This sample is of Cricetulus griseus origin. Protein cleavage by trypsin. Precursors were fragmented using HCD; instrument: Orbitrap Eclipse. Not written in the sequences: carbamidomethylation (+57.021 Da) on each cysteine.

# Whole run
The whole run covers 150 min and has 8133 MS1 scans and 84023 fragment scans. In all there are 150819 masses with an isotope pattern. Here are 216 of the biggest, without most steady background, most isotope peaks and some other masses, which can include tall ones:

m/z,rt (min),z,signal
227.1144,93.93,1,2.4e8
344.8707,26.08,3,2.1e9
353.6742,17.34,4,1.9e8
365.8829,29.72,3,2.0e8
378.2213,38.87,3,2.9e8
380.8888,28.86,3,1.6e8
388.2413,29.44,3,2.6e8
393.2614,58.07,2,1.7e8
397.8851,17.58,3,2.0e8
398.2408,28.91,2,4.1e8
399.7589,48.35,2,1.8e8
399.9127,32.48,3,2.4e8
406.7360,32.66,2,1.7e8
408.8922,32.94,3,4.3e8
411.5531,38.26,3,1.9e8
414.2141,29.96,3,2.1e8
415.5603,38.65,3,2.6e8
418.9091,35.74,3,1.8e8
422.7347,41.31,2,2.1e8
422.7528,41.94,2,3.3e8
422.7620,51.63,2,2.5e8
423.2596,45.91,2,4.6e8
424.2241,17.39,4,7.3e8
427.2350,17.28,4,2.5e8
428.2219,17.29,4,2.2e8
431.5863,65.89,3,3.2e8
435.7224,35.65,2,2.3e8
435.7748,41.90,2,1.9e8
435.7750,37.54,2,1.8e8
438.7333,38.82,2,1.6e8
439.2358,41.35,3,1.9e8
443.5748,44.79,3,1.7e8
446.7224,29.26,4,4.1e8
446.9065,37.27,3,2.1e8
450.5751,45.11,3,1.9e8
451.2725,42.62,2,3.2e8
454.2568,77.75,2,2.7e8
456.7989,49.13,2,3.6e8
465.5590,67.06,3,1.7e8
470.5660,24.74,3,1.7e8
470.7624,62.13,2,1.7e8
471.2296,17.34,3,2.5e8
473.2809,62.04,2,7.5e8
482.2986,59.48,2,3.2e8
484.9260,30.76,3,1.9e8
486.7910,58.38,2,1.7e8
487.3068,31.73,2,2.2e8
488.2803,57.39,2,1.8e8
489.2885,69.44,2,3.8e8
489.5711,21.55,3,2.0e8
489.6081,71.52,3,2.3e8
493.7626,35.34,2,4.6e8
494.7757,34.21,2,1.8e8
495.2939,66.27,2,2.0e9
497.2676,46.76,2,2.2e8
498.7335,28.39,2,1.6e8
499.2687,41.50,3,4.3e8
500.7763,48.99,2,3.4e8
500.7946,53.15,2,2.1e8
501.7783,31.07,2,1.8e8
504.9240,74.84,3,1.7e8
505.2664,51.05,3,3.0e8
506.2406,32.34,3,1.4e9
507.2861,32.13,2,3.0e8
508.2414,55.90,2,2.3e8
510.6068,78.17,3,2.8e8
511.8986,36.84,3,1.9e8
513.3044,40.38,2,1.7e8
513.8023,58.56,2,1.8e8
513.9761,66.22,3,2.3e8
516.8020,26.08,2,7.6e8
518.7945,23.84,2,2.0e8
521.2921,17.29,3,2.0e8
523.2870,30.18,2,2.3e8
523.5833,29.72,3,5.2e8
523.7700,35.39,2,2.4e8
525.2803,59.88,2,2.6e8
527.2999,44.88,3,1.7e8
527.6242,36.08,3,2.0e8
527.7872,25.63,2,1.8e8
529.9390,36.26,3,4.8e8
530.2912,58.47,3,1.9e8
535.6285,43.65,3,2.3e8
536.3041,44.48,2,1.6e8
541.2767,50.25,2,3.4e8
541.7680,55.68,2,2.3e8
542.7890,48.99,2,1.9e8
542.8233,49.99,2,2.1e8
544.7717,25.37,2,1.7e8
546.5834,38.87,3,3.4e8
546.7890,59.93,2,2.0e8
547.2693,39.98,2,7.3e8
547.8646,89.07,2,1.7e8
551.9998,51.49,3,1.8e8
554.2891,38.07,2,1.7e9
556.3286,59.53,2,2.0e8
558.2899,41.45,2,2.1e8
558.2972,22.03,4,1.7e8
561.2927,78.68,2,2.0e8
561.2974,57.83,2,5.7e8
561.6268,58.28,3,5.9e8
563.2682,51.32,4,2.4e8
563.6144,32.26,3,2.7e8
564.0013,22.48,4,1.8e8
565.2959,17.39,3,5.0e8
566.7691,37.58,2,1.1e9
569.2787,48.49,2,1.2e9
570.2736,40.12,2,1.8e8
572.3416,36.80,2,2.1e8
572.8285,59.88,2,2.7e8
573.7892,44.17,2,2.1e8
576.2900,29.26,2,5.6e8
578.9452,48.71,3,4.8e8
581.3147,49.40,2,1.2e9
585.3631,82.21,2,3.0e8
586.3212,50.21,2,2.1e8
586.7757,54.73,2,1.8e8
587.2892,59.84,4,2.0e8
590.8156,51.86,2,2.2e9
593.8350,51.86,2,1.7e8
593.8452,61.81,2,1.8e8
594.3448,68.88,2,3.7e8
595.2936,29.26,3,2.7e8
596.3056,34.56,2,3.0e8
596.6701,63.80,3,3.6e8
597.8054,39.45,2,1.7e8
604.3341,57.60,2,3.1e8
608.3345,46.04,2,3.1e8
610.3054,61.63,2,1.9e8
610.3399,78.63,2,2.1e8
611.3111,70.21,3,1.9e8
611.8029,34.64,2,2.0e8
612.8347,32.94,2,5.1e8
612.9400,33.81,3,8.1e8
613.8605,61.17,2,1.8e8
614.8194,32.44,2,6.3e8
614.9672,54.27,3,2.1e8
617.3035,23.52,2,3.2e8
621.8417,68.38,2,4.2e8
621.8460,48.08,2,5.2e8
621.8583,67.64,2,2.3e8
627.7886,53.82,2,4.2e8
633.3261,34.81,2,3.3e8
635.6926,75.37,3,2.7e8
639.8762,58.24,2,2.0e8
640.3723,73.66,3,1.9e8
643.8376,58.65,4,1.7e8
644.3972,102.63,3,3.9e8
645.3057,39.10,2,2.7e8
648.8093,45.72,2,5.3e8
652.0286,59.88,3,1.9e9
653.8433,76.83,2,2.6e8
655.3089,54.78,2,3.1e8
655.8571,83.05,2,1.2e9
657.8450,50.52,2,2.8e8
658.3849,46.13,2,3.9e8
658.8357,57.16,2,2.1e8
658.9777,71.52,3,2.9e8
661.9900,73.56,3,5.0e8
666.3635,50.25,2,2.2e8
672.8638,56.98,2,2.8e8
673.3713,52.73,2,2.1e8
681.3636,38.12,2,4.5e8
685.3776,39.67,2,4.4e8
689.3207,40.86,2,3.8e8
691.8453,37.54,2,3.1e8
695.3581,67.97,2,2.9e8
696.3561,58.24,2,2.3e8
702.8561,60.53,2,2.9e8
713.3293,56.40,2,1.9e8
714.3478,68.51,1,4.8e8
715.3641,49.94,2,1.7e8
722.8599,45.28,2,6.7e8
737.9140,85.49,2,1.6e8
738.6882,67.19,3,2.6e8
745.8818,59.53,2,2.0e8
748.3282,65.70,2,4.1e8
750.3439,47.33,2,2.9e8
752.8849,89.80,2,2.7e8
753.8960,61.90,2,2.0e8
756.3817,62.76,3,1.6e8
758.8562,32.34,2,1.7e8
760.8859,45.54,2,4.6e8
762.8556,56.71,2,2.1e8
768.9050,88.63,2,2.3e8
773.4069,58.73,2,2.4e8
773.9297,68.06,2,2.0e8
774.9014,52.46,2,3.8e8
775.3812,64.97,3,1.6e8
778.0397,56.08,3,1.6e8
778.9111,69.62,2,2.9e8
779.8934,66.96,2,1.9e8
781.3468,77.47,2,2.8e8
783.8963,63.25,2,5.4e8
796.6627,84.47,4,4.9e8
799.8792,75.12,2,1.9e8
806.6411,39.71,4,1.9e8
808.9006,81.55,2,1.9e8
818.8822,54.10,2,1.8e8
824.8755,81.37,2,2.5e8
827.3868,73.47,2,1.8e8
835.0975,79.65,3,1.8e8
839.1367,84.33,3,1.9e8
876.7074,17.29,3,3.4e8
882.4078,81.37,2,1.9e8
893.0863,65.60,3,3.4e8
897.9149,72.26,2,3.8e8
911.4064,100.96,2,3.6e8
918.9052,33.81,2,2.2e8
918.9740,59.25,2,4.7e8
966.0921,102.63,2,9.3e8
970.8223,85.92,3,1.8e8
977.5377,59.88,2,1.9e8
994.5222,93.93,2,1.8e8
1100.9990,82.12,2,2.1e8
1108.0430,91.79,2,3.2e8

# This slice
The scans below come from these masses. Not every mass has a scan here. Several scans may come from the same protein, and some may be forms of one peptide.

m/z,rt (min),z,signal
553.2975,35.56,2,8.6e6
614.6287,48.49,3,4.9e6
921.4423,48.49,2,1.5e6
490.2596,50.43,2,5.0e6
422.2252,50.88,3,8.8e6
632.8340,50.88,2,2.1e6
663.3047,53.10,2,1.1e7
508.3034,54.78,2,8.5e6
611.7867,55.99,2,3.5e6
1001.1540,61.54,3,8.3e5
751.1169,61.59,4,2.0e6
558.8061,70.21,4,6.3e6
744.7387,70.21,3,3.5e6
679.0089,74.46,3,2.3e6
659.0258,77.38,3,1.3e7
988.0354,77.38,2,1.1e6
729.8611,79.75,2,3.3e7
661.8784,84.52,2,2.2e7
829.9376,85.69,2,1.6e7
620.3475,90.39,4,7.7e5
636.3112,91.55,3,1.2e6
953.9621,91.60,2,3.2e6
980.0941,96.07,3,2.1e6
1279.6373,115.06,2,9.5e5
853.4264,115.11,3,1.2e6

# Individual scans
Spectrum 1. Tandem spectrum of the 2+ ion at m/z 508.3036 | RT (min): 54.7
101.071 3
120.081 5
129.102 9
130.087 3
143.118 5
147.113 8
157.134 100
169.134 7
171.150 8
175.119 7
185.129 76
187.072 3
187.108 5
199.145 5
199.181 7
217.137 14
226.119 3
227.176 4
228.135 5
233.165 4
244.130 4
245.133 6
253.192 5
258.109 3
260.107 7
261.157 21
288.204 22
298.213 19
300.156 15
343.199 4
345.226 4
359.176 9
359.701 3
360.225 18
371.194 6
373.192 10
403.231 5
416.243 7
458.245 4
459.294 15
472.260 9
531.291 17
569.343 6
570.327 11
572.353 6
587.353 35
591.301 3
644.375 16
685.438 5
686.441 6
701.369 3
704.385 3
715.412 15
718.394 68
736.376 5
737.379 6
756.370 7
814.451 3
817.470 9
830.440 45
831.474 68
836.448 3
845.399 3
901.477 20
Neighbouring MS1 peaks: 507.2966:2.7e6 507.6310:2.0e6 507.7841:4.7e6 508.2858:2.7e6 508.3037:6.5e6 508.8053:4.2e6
Peaks accounted for: 101.07 imm. Q, 129.10 y1-H2O, 130.09 y1-NH3, 147.11 y1, 157.13 a2, 171.15 internal-VV-CO, 185.13 b2, 199.15 internal-VV, 199.18 internal-LL-CO, 217.14 internal-LM-CO, 227.18 internal-LL, 228.14 internal-QV, 244.13 y2-NH3, 245.13 internal-LM, 260.11 internal-MQ, 261.16 y2, 298.21 b3, 343.20 y3-NH3, 359.18 internal-MQV, 359.70 y6^2, 360.23 y3, 373.19 internal-LMQ, 416.24 y7^2, 458.25 internal-MQVV, 459.29 y4, 472.26 internal-LMQV, 570.33 y5-NH3, 587.35 y5, 701.37 y6-NH3, 718.39 y6, 814.45 y7-NH3, 831.47 y7
Interpretation: ALLMQVVNK
Estimated confidence: 0.99
Further peaks fit a co-eluting peptide: LADALQDLR [z=2] - 175.12 y1, 288.20 y2, 300.16 b3, 371.19 b4, 403.23 y3, 531.29 y4, 644.38 y5, 715.41 y6, 830.44 y7, 901.48 y8

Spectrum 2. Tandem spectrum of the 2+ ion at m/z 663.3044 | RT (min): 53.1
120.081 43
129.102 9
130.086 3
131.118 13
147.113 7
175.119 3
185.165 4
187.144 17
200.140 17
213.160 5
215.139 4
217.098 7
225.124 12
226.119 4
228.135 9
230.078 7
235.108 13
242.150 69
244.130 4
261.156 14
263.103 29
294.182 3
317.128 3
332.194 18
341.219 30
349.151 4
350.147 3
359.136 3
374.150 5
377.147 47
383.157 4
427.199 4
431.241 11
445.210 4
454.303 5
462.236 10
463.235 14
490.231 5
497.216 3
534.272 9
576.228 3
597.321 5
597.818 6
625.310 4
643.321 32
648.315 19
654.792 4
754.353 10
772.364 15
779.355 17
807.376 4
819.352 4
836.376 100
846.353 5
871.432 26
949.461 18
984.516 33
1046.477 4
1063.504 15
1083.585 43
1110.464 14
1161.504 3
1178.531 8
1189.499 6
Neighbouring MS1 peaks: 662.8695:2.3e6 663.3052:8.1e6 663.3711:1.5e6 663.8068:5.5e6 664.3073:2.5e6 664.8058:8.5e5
Peaks accounted for: 120.08 imm. F, 129.10 y1-H2O, 130.09 y1-NH3, 147.11 y1, 200.14 internal-NL-CO, 228.14 internal-NL, 230.08 internal-DN, 235.11 a2, 244.13 y2-NH3, 261.16 y2, 263.10 b2, 317.13 internal-MNA, 332.19 y3, 349.15 a3, 359.14 b3-H2O, 374.15 internal-GMNA, 377.15 b3, 462.24 a4, 463.24 y4, 490.23 b4, 534.27 y5, 648.32 y6, 654.79 prec-NH3^2, 779.36 y7, 819.35 y8-NH3, 836.38 y8, 846.35 b8-NH3, 949.46 y9, 1046.48 y10-NH3, 1063.50 y10, 1178.53 y11
Interpretation: FDNLGMNAMANK
Estimated confidence: 0.99
Further peaks fit a co-eluting peptide: IQVLVEPDHFK [z=2] - 242.15 b2, 294.18 y2, 341.22 b3, 431.24 y3, 454.30 b4, 643.32 y5, 772.36 y6, 871.43 y7, 984.52 y8, 1083.59 y9

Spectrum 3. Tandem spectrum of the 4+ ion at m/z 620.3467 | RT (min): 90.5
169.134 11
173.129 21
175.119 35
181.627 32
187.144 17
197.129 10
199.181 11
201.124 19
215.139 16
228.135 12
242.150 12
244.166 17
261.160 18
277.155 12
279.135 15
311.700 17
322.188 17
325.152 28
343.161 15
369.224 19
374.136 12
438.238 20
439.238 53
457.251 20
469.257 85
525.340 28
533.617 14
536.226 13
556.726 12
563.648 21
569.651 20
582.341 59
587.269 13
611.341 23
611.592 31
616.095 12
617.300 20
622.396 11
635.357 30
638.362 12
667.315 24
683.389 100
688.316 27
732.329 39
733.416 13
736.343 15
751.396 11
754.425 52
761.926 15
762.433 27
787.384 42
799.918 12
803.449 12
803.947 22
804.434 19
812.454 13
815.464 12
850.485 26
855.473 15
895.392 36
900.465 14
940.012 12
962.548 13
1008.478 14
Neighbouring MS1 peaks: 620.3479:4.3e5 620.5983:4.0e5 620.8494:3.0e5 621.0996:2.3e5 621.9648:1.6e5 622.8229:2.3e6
Peaks accounted for: 169.13 internal-PV-CO, 173.13 a2, 175.12 y1, 187.14 internal-TL-CO, 197.13 internal-PV, 201.12 b2, 215.14 internal-TL, 242.15 internal-LQ, 261.16 internal-LF, 322.19 y2, 469.26 y3, 582.34 y4, 616.10 prec-NH3^4, 635.36 b11^2, 683.39 y5, 688.32 b6, 733.42 b13^2, 754.43 y6, 761.93 b14^2, 762.43 b14^2 isotope, 787.38 b7, 803.45 b15-H2O^2, 803.95 b15-H2O^2 isotope, 812.45 b15^2, 855.47 y7, 900.47 b8, 940.01 b18-H2O^2
Interpretation: SLKDEDVLQKLPVGTTATLFFR
Estimated confidence: 0.99

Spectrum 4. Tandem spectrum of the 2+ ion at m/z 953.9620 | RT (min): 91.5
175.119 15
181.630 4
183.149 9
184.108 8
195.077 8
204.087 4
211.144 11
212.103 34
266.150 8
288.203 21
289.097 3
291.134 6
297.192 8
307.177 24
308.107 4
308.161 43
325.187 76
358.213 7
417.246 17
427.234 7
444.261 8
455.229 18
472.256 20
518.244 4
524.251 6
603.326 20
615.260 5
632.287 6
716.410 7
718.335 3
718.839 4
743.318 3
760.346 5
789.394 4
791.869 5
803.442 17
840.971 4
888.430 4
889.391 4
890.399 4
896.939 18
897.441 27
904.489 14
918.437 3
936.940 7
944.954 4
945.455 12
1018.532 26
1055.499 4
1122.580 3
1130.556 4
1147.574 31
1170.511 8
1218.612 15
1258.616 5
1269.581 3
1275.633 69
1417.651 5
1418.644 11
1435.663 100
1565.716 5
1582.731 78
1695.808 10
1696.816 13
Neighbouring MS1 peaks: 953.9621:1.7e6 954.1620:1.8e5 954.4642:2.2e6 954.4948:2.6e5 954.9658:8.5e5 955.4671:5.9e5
Peaks accounted for: 175.12 y1, 183.15 internal-PL-CO, 184.11 a2, 195.08 b2-NH3, 211.14 internal-PL, 212.10 b2, 288.20 y2, 289.10 internal-CGA, 297.19 a3, 307.18 b3-H2O, 308.11 internal-FC, 308.16 b3-NH3, 325.19 b3, 358.21 internal-PLF, 417.25 y3, 444.26 a4, 455.23 b4-NH3, 472.26 b4, 518.24 internal-PLFC, 603.33 y4, 615.26 b5-NH3, 632.29 b5, 716.41 y5, 718.34 y12^2, 718.84 y12^2 isotope, 743.32 b7-NH3, 760.35 b7, 791.87 y13^2, 803.44 y6, 888.43 y15-NH3^2, 889.39 b8, 890.40 b8 isotope, 896.94 y15^2, 897.44 y15^2 isotope, 904.49 y7, 944.95 prec-H2O^2, 945.46 prec-NH3^2, 1018.53 y8, 1130.56 y9-NH3, 1147.57 y9, 1218.61 y10, 1258.62 y11-NH3, 1275.63 y11, 1417.65 y12-H2O, 1418.64 y12-NH3, 1435.66 y12, 1565.72 y13-NH3, 1582.73 y13, 1695.81 y14, 1696.82 y14 isotope
Interpretation: NPLFCGAENTSLWELR
Estimated confidence: 0.99

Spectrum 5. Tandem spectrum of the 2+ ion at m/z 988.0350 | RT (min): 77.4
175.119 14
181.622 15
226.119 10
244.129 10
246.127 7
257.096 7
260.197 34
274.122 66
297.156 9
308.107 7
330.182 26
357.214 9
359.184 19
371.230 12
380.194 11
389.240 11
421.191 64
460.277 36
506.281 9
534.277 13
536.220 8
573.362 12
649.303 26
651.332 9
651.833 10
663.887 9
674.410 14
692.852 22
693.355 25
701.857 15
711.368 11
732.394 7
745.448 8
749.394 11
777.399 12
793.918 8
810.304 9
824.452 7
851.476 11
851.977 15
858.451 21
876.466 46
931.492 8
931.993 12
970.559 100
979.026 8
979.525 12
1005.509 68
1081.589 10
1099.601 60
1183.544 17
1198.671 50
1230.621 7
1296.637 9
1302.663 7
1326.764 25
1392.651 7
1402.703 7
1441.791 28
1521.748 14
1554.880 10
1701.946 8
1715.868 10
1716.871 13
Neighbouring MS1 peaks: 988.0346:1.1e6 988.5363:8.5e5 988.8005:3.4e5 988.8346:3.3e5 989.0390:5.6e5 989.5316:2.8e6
Peaks accounted for: 226.12 internal-PQ, 244.13 internal-DK, 246.13 a2, 260.20 y2, 274.12 b2, 297.16 internal-PQA, 308.11 internal-CF, 357.21 internal-LDK, 371.23 y3-H2O, 389.24 y3, 421.19 b3, 460.28 y4, 506.28 a4, 534.28 b4, 536.22 internal-CFLD, 573.36 y5, 649.30 b5, 651.33 b11^2, 651.83 b11^2 isotope, 663.89 y12^2, 674.41 y6, 692.85 b12-H2O^2, 693.36 b12-H2O^2 isotope, 701.86 b12^2, 745.45 y7, 749.39 b13-H2O^2, 777.40 b6, 793.92 b14^2, 851.48 y15^2, 851.98 y15^2 isotope, 876.47 b7, 931.49 y16^2, 931.99 y16^2 isotope, 970.56 y9, 979.03 prec-H2O^2, 979.53 prec-NH3^2, 1005.51 b8, 1081.59 y10-H2O, 1099.60 y10, 1198.67 y11, 1230.62 b10, 1326.76 y12, 1402.70 b12, 1441.79 y13, 1554.88 y14, 1701.95 y15, 1715.87 b15, 1716.87 b15 isotope
Interpretation: LCFLDKVEPQATIAEIK
Estimated confidence: 0.99

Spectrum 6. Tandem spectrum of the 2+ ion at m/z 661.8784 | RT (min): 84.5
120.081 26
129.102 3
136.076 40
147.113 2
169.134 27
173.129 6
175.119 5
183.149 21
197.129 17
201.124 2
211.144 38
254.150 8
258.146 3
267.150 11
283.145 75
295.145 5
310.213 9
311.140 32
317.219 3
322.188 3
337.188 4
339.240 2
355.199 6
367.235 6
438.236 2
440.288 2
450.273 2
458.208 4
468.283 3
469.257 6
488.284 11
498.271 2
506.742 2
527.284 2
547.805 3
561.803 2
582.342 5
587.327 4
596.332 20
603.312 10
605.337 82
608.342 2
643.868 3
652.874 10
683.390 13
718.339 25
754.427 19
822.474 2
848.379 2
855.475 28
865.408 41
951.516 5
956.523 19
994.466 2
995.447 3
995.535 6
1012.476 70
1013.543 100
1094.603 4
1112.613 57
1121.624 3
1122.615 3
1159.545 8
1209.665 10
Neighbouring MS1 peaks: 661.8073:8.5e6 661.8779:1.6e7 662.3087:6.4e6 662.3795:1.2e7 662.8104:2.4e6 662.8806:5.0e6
Against scan 3, the neutral mass is about 1155.62 Da lighter. Shared peaks include that scan's y1, y2, y3, y4, y5, y6 and y7.
Peaks accounted for: 120.08 imm. F, 169.13 internal-PV-CO, 175.12 y1, 183.15 a2, 197.13 internal-PV, 211.14 b2, 254.15 internal-PVG, 258.15 internal-VGT, 267.15 internal-FF-CO, 295.15 internal-FF, 310.21 b3, 322.19 y2, 339.24 a4, 355.20 internal-PVGT, 367.24 b4, 440.29 a5, 450.27 b5-H2O, 468.28 b5, 469.26 y3, 498.27 y9-H2O^2, 527.28 internal-PVGTTA, 547.81 y10-H2O^2, 582.34 y4, 596.33 y11-H2O^2, 605.34 y11^2, 652.87 prec-H2O^2, 683.39 y5, 754.43 y6, 855.48 y7, 956.52 y8, 995.54 y9-H2O, 1013.54 y9, 1094.60 y10-H2O, 1112.61 y10, 1209.67 y11
Interpretation: LPVGTTATLFFR
Estimated confidence: 0.99

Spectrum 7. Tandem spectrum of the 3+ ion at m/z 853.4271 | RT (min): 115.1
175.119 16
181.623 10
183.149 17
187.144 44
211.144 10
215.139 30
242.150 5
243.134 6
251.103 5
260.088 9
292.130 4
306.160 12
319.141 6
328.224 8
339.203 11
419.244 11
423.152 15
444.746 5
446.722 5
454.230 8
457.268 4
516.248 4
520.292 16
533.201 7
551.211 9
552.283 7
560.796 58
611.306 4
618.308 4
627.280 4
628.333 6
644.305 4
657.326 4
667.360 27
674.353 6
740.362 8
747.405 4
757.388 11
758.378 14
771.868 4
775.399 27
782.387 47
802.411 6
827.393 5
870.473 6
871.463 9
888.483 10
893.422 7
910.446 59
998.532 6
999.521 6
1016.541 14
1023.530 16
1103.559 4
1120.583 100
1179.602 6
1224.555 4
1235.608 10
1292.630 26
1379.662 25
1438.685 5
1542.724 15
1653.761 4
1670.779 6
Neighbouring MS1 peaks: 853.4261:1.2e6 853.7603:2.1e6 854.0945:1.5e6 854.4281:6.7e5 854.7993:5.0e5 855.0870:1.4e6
Peaks accounted for: 175.12 y1, 183.15 internal-PL-CO, 187.14 a2, 211.14 internal-PL, 215.14 b2, 242.15 internal-IQ, 243.13 internal-LE, 251.10 internal-YS, 260.09 internal-SGD, 292.13 internal-QY, 306.16 y2, 319.14 internal-GNF, 328.22 b3, 339.20 internal-PLQ, 419.24 y3, 423.15 internal-YSGD, 446.72 y7-H2O^2, 454.23 internal-DPLQ, 457.27 b4, 520.29 y4, 552.28 y9-NH3^2, 560.80 y9^2, 611.31 b6-NH3, 618.31 y10^2, 628.33 b6, 667.36 y5, 747.41 a7, 757.39 b7-H2O, 758.38 b7-NH3, 771.87 y13^2, 775.40 b7, 782.39 y6, 870.47 b8-H2O, 871.46 b8-NH3, 888.48 b8, 893.42 y7-NH3, 910.45 y7, 998.53 b9-H2O, 999.52 b9-NH3, 1016.54 b9, 1023.53 y8, 1103.56 y9-NH3, 1120.58 y9, 1179.60 b10, 1235.61 y10, 1292.63 y11, 1379.66 y12, 1438.69 b13, 1542.72 y13, 1653.76 y14-NH3, 1670.78 y14
Interpretation: TILEGNFIQYSGDPLQDFTLMR
Estimated confidence: 0.99

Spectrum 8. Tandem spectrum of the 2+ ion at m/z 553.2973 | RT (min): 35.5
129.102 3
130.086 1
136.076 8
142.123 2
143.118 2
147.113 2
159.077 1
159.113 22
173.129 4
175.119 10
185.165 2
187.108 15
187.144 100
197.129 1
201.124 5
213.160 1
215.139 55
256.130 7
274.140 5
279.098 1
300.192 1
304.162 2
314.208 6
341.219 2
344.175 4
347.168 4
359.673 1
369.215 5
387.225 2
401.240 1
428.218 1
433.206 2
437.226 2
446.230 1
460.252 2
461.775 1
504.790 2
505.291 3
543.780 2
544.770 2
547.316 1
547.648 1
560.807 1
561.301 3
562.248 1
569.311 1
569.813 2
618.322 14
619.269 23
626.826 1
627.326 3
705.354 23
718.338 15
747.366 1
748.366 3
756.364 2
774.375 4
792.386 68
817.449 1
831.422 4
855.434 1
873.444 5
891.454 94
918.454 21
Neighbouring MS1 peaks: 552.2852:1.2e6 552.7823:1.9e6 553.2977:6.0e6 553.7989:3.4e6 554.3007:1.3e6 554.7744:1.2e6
Peaks accounted for: 159.08 internal-GT, 159.11 internal-VS-CO, 175.12 y1, 185.17 internal-IV-CO, 187.11 internal-VS, 187.14 a2, 197.13 b2-H2O, 213.16 internal-IV, 215.14 b2, 256.13 internal-VSS-H2O, 274.14 internal-VSS, 300.19 internal-IVS, 314.21 b3, 344.18 y7-H2O^2, 347.17 y3, 387.23 internal-IVSS, 401.24 b4, 437.23 y9-H2O^2, 446.23 y9^2, 460.25 y4, 561.30 y5, 618.32 y6, 705.35 y7, 774.38 y8-H2O, 792.39 y8, 873.44 y9-H2O, 891.45 y9
Interpretation: TIVSSGTLGDR
Estimated confidence: 0.99

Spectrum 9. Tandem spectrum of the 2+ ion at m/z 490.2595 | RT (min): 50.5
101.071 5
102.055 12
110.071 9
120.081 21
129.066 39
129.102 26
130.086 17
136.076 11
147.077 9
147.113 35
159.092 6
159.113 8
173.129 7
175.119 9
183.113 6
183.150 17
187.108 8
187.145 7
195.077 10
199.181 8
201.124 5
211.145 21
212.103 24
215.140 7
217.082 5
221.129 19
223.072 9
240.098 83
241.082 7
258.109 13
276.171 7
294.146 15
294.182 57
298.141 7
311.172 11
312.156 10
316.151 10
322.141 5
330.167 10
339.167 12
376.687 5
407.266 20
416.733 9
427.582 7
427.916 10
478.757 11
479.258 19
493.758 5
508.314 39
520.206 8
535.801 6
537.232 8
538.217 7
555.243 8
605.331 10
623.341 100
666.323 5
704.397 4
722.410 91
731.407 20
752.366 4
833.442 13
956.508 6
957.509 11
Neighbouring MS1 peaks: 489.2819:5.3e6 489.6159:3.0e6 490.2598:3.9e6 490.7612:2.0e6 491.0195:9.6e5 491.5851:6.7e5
Peaks accounted for: 101.07 imm. Q, 102.06 a1, 120.08 imm. F, 129.10 y1-H2O, 130.09 y1-NH3, 147.11 y1, 187.15 internal-TL-CO, 215.14 internal-TL, 217.08 internal-DT, 240.10 b2-H2O, 241.08 b2-NH3, 258.11 b2, 276.17 y2-H2O, 294.18 y2, 298.14 internal-VDT-H2O, 312.16 internal-DTL-H2O, 316.15 internal-VDT, 330.17 internal-DTL, 339.17 b3-H2O, 407.27 y3, 416.73 y7-H2O^2, 508.31 y4, 555.24 b5-H2O, 605.33 y5-H2O, 623.34 y5, 704.40 y6-H2O, 722.41 y6, 833.44 y7-NH3
Interpretation: EQVDTLFK
Estimated confidence: 0.99

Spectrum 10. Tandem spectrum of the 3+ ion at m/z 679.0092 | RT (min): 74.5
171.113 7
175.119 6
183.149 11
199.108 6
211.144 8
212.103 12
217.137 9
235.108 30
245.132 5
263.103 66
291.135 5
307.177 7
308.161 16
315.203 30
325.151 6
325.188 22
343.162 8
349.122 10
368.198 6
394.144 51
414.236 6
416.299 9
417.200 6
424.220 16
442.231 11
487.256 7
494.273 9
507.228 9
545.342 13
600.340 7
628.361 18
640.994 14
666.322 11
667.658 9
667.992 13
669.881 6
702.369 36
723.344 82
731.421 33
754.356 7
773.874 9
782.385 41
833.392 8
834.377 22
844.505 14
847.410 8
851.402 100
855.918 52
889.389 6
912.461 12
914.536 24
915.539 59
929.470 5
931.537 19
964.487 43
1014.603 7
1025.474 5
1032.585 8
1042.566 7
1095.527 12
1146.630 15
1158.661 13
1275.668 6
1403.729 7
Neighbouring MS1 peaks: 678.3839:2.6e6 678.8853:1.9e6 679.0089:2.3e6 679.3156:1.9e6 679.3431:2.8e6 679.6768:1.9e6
Against scan 4, the neutral mass is about 128.10 Da heavier. Shared peaks include scan 4's b2, b3 and b8. Moved by the same mass: that scan's y2 to 416.30 (y3 here), y3 to 545.34 (y4 here), y4 to 731.42 (y5 here), y5 to 844.51 (y6 here), y6 to 931.54 (y7 here).
Peaks accounted for: 212.10 b2, 307.18 b3-H2O, 308.16 b3-NH3, 325.19 b3, 416.30 y3, 545.34 y4, 640.99 y16^3, 702.37 y12^2, 731.42 y5, 773.87 y13-NH3^2, 782.39 y13^2, 844.51 y6, 847.41 y14-NH3^2, 855.92 y14^2, 889.39 b8, 912.46 y15^2, 931.54 y7, 1032.59 y8, 1146.63 y9, 1275.67 y10, 1403.73 y12
Interpretation: NPLFCGAENTSLWELRK
Estimated confidence: 0.99
Further peaks fit a co-eluting peptide: DFMIQGGDFTAR [z=2] - 175.12 y1, 263.10 b2, 394.14 b3, 494.27 y4, 507.23 b4, 666.32 y6, 723.34 y7, 851.40 y8, 964.49 y9, 1095.53 y10

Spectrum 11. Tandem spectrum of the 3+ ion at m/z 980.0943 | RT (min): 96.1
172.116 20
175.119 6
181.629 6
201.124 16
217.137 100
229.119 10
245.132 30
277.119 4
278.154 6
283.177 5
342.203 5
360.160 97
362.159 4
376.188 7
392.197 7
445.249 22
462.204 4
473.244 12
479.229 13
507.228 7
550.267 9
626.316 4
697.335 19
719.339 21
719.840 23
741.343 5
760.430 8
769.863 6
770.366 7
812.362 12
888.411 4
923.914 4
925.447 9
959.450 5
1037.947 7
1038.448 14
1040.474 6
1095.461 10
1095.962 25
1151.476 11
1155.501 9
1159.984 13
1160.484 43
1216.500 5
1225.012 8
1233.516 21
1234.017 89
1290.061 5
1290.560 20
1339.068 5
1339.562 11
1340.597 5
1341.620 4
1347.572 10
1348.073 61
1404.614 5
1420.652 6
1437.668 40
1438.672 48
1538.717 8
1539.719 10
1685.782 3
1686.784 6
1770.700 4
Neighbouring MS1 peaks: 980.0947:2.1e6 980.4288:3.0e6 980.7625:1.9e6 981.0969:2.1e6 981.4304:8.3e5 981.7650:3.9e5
Peaks accounted for: 201.12 internal-ID-CO, 217.14 a2, 229.12 internal-ID, 245.13 b2, 277.12 internal-FE, 278.15 y2, 283.18 internal-PGK, 342.20 internal-IDI, 360.16 b3, 376.19 internal-DIF, 392.20 y3, 445.25 a4, 462.20 y4-NH3, 473.24 b4, 479.23 y4, 550.27 y5, 626.32 internal-PGKDDI, 697.34 y6, 719.34 y13^2, 719.84 y13^2 isotope, 769.86 y14^2, 770.37 y14^2 isotope, 812.36 y7, 925.45 y8, 1037.95 y18^2, 1038.45 y18^2 isotope, 1040.47 y9, 1095.46 y19^2, 1095.96 y19^2 isotope, 1151.48 y20-NH3^2, 1155.50 y10, 1159.98 y20^2, 1225.01 y21-NH3^2, 1233.52 y21^2, 1290.06 y22^2, 1339.07 y23-NH3^2, 1339.56 y23-NH3^2 isotope, 1347.57 y23^2, 1420.65 y13-NH3, 1437.67 y13, 1438.67 y13 isotope, 1538.72 y14, 1539.72 y14 isotope, 1685.78 y15, 1686.78 y15 isotope
Interpretation: MIDIFEDDNCFTPGKDDIDFASNMK
Estimated confidence: 0.99

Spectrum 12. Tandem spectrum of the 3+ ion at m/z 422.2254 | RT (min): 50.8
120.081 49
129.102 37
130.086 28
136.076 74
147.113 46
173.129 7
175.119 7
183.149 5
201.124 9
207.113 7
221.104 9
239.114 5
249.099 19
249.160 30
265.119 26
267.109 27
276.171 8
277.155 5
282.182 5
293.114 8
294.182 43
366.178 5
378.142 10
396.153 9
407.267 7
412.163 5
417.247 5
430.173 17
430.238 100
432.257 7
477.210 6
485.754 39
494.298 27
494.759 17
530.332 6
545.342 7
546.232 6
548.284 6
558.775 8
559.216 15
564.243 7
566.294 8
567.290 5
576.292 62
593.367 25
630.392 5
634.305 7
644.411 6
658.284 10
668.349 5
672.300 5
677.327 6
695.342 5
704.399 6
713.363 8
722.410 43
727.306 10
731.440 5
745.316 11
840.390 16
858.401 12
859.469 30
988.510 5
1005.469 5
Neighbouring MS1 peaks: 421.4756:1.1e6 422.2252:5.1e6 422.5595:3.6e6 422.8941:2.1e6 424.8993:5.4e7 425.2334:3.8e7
Peaks accounted for: 120.08 imm. F, 129.10 y1-H2O, 130.09 y1-NH3, 136.08 imm. Y, 147.11 y1, 239.11 internal-EH-CO, 249.10 internal-EH-H2O, 249.16 a2, 265.12 internal-YE-CO, 267.11 internal-EH, 276.17 y2-H2O, 277.16 b2, 293.11 internal-YE, 294.18 y2, 366.18 internal-HEV, 378.14 internal-EHE-H2O, 396.15 internal-EHE, 407.27 y3, 412.16 internal-YEH-H2O, 430.17 internal-YEH, 430.24 y7^2, 485.75 y8-H2O^2, 494.30 y4, 494.76 y8^2, 559.22 internal-YEHE, 567.29 y9-H2O^2, 576.29 y9^2, 593.37 y5, 672.30 b5, 704.40 y6-H2O, 722.41 y6, 840.39 b7-H2O, 858.40 b7, 859.47 y7, 988.51 y8
Interpretation: LYEHEVSLFK
Estimated confidence: 0.99
Further peaks fit a co-eluting peptide: LSVIGSIR [z=2] - 175.12 y1, 201.12 b2, 432.26 y4, 545.34 y5, 644.41 y6, 731.44 y7

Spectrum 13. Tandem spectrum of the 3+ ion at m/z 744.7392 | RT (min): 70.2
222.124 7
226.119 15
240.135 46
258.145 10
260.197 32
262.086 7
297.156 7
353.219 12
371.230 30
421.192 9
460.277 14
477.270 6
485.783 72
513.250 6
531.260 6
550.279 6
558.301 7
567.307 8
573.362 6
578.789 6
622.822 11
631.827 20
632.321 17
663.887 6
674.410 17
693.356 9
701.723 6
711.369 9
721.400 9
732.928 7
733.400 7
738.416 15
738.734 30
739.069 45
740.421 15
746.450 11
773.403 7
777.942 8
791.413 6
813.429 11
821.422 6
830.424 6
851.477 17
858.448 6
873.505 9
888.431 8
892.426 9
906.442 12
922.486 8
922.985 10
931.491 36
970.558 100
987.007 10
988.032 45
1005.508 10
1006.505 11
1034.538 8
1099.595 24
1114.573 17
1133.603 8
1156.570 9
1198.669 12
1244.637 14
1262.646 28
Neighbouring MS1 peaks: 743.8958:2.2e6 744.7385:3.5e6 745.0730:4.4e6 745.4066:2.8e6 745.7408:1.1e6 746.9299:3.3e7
Compared with scan 5, this peptide measures about 257.14 Da heavier. Shared peaks include that scan's y5, y6, y9, y10, y11, y12^2, y15^2 and y16^2. Shifted by that mass: scan 5's b2 to 531.26 (b4 here), b4 to 791.41 (b6 here), b5 to 906.44 (b7 here), b6 to 1034.54 (b8 here), b7 to 1133.60 (b9 here).
Peaks accounted for: 226.12 internal-PQ, 240.14 b2-H2O, 258.15 b2, 260.20 y2, 297.16 internal-PQA, 353.22 b3-H2O, 371.23 b3, 421.19 internal-LCF, 460.28 y4, 477.27 y9-NH3^2, 485.78 y9^2, 513.25 b4-H2O, 531.26 b4, 558.30 b9-H2O^2, 567.31 b9^2, 573.36 y5, 622.82 b10-H2O^2, 631.83 b10^2, 663.89 y12^2, 674.41 y6, 701.72 y18^3, 721.40 y13^2, 738.73 prec-H2O^3, 739.07 prec-NH3^3, 773.40 b6-H2O, 777.94 y14^2, 791.41 b6, 821.42 b14-H2O^2, 830.42 b14^2, 851.48 y15^2, 873.51 y8, 888.43 b7-H2O, 906.44 b7, 922.49 b16^2, 922.99 y16-NH3^2, 931.49 y16^2, 970.56 y9, 987.01 b17^2, 988.03 y17^2, 1034.54 b8, 1099.60 y10, 1133.60 b9, 1198.67 y11, 1244.64 b10-H2O, 1262.65 b10
Interpretation: EKLCFLDKVEPQATIAEIK
Estimated confidence: 0.99

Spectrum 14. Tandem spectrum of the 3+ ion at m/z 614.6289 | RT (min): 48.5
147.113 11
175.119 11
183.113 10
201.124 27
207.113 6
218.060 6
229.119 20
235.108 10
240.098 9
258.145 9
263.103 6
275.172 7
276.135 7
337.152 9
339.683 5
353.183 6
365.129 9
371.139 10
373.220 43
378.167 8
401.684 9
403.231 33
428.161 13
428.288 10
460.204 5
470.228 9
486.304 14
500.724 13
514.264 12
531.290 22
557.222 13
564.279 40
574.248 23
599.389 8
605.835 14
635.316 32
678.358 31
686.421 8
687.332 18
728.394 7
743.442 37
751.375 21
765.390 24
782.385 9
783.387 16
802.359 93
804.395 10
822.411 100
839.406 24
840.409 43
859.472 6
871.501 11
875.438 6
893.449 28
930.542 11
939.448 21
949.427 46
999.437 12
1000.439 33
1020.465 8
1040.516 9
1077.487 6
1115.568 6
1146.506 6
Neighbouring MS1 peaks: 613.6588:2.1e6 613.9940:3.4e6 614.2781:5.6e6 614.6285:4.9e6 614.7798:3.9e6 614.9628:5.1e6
Peaks accounted for: 147.11 y1, 207.11 internal-SF-CO, 235.11 internal-SF, 258.15 y2-NH3, 263.10 internal-DF, 275.17 y2, 276.14 internal-FQ, 339.68 y6^2, 401.68 b7^2, 403.23 y4, 460.20 b4, 514.26 y5-NH3, 531.29 y5, 557.22 b5-NH3, 574.25 b5, 678.36 y6, 687.33 b6, 765.39 y7, 802.36 b7, 804.40 y8-H2O, 822.41 y8, 875.44 y9-H2O, 893.45 y9, 949.43 b8, 1020.47 b9, 1040.52 y10, 1077.49 b10, 1146.51 b11-H2O
Interpretation: KSEDNIDFAGSFQGAQK
Estimated confidence: 0.99
Further peaks fit a co-eluting peptide: EVCGFAPYER [z=2] - 175.12 y1, 229.12 b2, 564.28 y4, 635.32 y5, 782.39 y6, 839.41 y7, 999.44 y8

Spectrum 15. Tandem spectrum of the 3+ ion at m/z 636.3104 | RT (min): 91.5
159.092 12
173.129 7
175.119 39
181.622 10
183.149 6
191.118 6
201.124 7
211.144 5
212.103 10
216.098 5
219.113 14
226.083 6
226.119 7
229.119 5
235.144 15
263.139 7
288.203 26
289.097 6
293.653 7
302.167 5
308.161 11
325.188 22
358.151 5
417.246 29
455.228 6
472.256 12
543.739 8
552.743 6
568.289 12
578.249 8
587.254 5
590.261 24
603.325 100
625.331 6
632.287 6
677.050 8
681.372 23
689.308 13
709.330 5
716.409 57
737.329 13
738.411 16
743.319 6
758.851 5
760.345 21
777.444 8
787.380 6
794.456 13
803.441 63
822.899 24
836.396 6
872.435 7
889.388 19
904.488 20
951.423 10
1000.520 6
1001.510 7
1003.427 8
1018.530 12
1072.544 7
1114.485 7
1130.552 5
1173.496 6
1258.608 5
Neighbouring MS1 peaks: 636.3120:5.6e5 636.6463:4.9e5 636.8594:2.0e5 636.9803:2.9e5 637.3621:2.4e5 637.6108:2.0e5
The same neutral mass as scan 4, at another charge and at about the same time. The peaks in common include scan 4's y1, y2, y3, y4, y5, y6, y7 and y8.
Peaks accounted for: 159.09 imm. W, 173.13 internal-SL-CO, 175.12 y1, 183.15 internal-PL-CO, 201.12 internal-SL, 211.14 internal-PL, 212.10 b2, 216.10 internal-NT, 288.20 y2, 289.10 internal-CGA, 293.65 y4-NH3^2, 302.17 y4^2, 308.16 b3-NH3, 325.19 b3, 417.25 y3, 455.23 b4-NH3, 472.26 b4, 603.33 y4, 632.29 b5, 689.31 b6, 709.33 y12-H2O^2, 716.41 y5, 743.32 b7-NH3, 760.35 b7, 803.44 y6, 889.39 b8, 904.49 y7, 1000.52 y8-H2O, 1001.51 y8-NH3, 1003.43 b9, 1018.53 y8, 1130.55 y9-NH3, 1173.50 b11-H2O, 1258.61 y11-NH3
Interpretation: NPLFCGAENTSLWELR
Estimated confidence: 0.99
Further peaks fit a co-eluting peptide: HGYPLILYDVFPDACK [z=3] - 358.15 b3, 568.29 b5, 590.26 y5, 681.37 b6, 737.33 y6, 794.46 b7, 836.40 y7, 951.42 y8, 1072.54 b9, 1114.49 y9

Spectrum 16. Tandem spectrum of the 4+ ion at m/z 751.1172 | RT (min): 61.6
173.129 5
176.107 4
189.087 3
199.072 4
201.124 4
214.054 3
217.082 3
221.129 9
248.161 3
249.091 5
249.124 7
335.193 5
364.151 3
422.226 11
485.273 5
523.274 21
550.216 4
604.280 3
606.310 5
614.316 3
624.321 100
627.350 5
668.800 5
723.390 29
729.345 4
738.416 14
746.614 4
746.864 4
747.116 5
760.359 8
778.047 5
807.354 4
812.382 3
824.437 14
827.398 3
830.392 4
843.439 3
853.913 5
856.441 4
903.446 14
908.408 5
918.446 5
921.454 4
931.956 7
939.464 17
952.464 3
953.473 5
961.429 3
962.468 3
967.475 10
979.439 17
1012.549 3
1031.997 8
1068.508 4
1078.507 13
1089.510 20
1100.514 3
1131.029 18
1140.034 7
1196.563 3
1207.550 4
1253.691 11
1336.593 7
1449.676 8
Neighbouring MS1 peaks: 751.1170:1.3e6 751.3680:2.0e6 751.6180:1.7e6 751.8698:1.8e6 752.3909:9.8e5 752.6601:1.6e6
Peaks accounted for: 173.13 internal-TV-CO, 189.09 internal-TS, 199.07 internal-TD-H2O, 201.12 internal-TV, 217.08 internal-TD, 221.13 a2, 248.16 y2, 249.12 b2, 335.19 y3, 364.15 b3, 422.23 y4, 523.27 y5, 550.22 b5, 604.28 b11^2, 606.31 y6-H2O, 624.32 y6, 668.80 b12^2, 723.39 y7, 746.61 prec-H2O^4, 746.86 prec-NH3^4, 747.12 prec-NH3^4 isotope, 760.36 b21^3, 807.35 b7, 824.44 y8, 853.91 b15^2, 903.45 b16^2, 908.41 b8, 918.45 y26^3, 921.45 y9-H2O, 931.96 b17^2, 939.46 y9, 953.47 y18-H2O^2, 961.43 b9-H2O, 962.47 y18^2, 967.48 b18^2, 979.44 b9, 1032.00 b19^2, 1068.51 y10, 1078.51 b10, 1089.51 b20^2, 1131.03 b21-H2O^2, 1140.03 b21^2, 1196.56 y12, 1207.55 b11, 1336.59 b12, 1449.68 b13
Interpretation: FTDADKETAVEEIKEVGAEDTVTTSSTK
Estimated confidence: 0.99

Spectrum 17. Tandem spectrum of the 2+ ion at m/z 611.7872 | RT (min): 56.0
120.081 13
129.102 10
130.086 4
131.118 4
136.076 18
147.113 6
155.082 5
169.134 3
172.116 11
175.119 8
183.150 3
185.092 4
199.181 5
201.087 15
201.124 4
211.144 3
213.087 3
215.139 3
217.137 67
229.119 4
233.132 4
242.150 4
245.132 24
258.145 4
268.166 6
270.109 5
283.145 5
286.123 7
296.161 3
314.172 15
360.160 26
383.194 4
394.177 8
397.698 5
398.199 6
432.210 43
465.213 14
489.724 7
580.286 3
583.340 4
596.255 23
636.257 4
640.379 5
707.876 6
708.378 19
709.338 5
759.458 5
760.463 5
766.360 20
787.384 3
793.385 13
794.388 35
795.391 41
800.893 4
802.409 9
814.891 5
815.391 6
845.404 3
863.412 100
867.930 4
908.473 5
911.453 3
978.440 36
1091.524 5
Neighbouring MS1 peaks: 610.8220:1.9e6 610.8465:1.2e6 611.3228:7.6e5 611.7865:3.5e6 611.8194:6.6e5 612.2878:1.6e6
Peaks accounted for: 129.10 y1-H2O, 130.09 y1-NH3, 147.11 y1, 155.08 internal-PG, 185.09 internal-DP-CO, 201.12 internal-LD-CO, 213.09 internal-DP, 217.14 a2, 229.12 internal-LD, 245.13 b2, 268.17 internal-PGL, 270.11 internal-DPG, 360.16 b3, 383.19 internal-LDPG, 394.18 y3, 432.21 y8^2, 465.21 y4, 489.72 y9^2, 596.26 y5, 709.34 y6, 766.36 y7, 845.40 y8-H2O, 863.41 y8, 978.44 y9, 1091.52 y10
Interpretation: MLDPGLMACSK
Estimated confidence: 0.99

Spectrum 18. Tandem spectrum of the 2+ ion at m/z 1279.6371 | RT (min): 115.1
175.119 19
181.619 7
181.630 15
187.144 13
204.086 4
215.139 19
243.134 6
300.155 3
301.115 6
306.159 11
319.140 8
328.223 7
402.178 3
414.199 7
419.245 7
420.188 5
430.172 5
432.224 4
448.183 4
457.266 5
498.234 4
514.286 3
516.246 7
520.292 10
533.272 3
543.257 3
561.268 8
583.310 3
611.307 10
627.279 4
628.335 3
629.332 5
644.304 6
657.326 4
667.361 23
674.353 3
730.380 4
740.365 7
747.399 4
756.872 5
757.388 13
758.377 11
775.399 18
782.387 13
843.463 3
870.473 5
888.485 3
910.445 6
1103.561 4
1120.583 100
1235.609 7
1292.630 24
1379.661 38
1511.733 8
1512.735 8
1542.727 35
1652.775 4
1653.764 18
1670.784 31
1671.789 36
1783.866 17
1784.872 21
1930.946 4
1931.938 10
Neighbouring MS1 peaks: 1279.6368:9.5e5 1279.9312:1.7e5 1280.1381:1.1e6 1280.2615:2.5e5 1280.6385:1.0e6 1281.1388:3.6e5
The same neutral mass as scan 7, at another charge and at about the same time. Recurring here: that scan's y6, y7, y9, y10, y11, y12, y13 and y14.
Peaks accounted for: 175.12 y1, 187.14 a2, 215.14 b2, 243.13 internal-LE, 300.16 internal-LEG, 301.12 internal-EGN, 306.16 y2, 319.14 internal-GNF, 328.22 b3, 414.20 internal-LEGN, 419.25 y3, 432.22 internal-GNFI, 448.18 internal-EGNF, 457.27 b4, 514.29 b5, 520.29 y4, 611.31 b6-NH3, 628.34 b6, 667.36 y5, 747.40 a7, 757.39 b7-H2O, 758.38 b7-NH3, 775.40 b7, 782.39 y6, 870.47 b8-H2O, 888.49 b8, 910.45 y7, 1103.56 y9-NH3, 1120.58 y9, 1235.61 y10, 1292.63 y11, 1379.66 y12, 1542.73 y13, 1652.78 y14-H2O, 1653.76 y14-NH3, 1670.78 y14, 1671.79 y14 isotope, 1783.87 y15, 1784.87 y15 isotope, 1930.95 y16
Interpretation: TILEGNFIQYSGDPLQDFTLMR
Estimated confidence: 0.99

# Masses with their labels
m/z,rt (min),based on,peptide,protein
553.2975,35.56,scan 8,TIVSSGTLGDR,Cebpz
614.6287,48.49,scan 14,KSEDNIDFAGSFQGAQK,Cebpz
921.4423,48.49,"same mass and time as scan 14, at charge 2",KSEDNIDFAGSFQGAQK,Cebpz
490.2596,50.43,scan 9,EQVDTLFK,Cebpz
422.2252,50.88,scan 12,LYEHEVSLFK,Cebpz
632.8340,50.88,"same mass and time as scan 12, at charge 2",LYEHEVSLFK,Cebpz
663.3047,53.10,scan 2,FDNLGMNAMANK,Cebpz
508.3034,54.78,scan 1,ALLMQVVNK,Cebpz
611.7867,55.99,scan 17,MLDPGLMACSK,Cebpz
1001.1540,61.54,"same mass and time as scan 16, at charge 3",FTDADKETAVEEIKEVGAEDTVTTSSTK,Cebpz
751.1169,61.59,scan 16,FTDADKETAVEEIKEVGAEDTVTTSSTK,Cebpz
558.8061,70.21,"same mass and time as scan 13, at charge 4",EKLCFLDKVEPQATIAEIK,Tecr
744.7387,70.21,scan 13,EKLCFLDKVEPQATIAEIK,Tecr
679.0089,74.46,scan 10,NPLFCGAENTSLWELRK,Cebpz
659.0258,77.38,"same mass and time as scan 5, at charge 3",LCFLDKVEPQATIAEIK,Tecr
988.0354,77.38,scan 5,LCFLDKVEPQATIAEIK,Tecr
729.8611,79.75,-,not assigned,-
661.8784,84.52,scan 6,LPVGTTATLFFR,Tecr
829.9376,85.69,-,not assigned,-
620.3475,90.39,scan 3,SLKDEDVLQKLPVGTTATLFFR,Tecr
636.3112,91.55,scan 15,NPLFCGAENTSLWELR,Cebpz
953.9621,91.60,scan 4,NPLFCGAENTSLWELR,Cebpz
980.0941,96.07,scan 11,MIDIFEDDNCFTPGKDDIDFASNMK,Cebpz
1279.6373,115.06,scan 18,TILEGNFIQYSGDPLQDFTLMR,Cebpz
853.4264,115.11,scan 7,TILEGNFIQYSGDPLQDFTLMR,Cebpz

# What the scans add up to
- Scans 1, 2, 4, 7, 8, 9, 10, 11, 12, 14, 15, 16, 17 and 18: 12 peptides of CCAAT/enhancer-binding protein zeta (Cebpz, G3HX93). These scans cover residues 211-220, 236-246, 381-389, 505-512, 551-561, 645-672, 702-718, 733-754, 848-872, 947-963 and 992-1003 of its 1051 residues.
- Scans 3, 5, 6 and 13: 4 peptides of Very-long-chain enoyl-CoA reductase (Tecr, A0A8C2MCF6). These scans cover residues 15-33 and 58-79 of its 308 residues.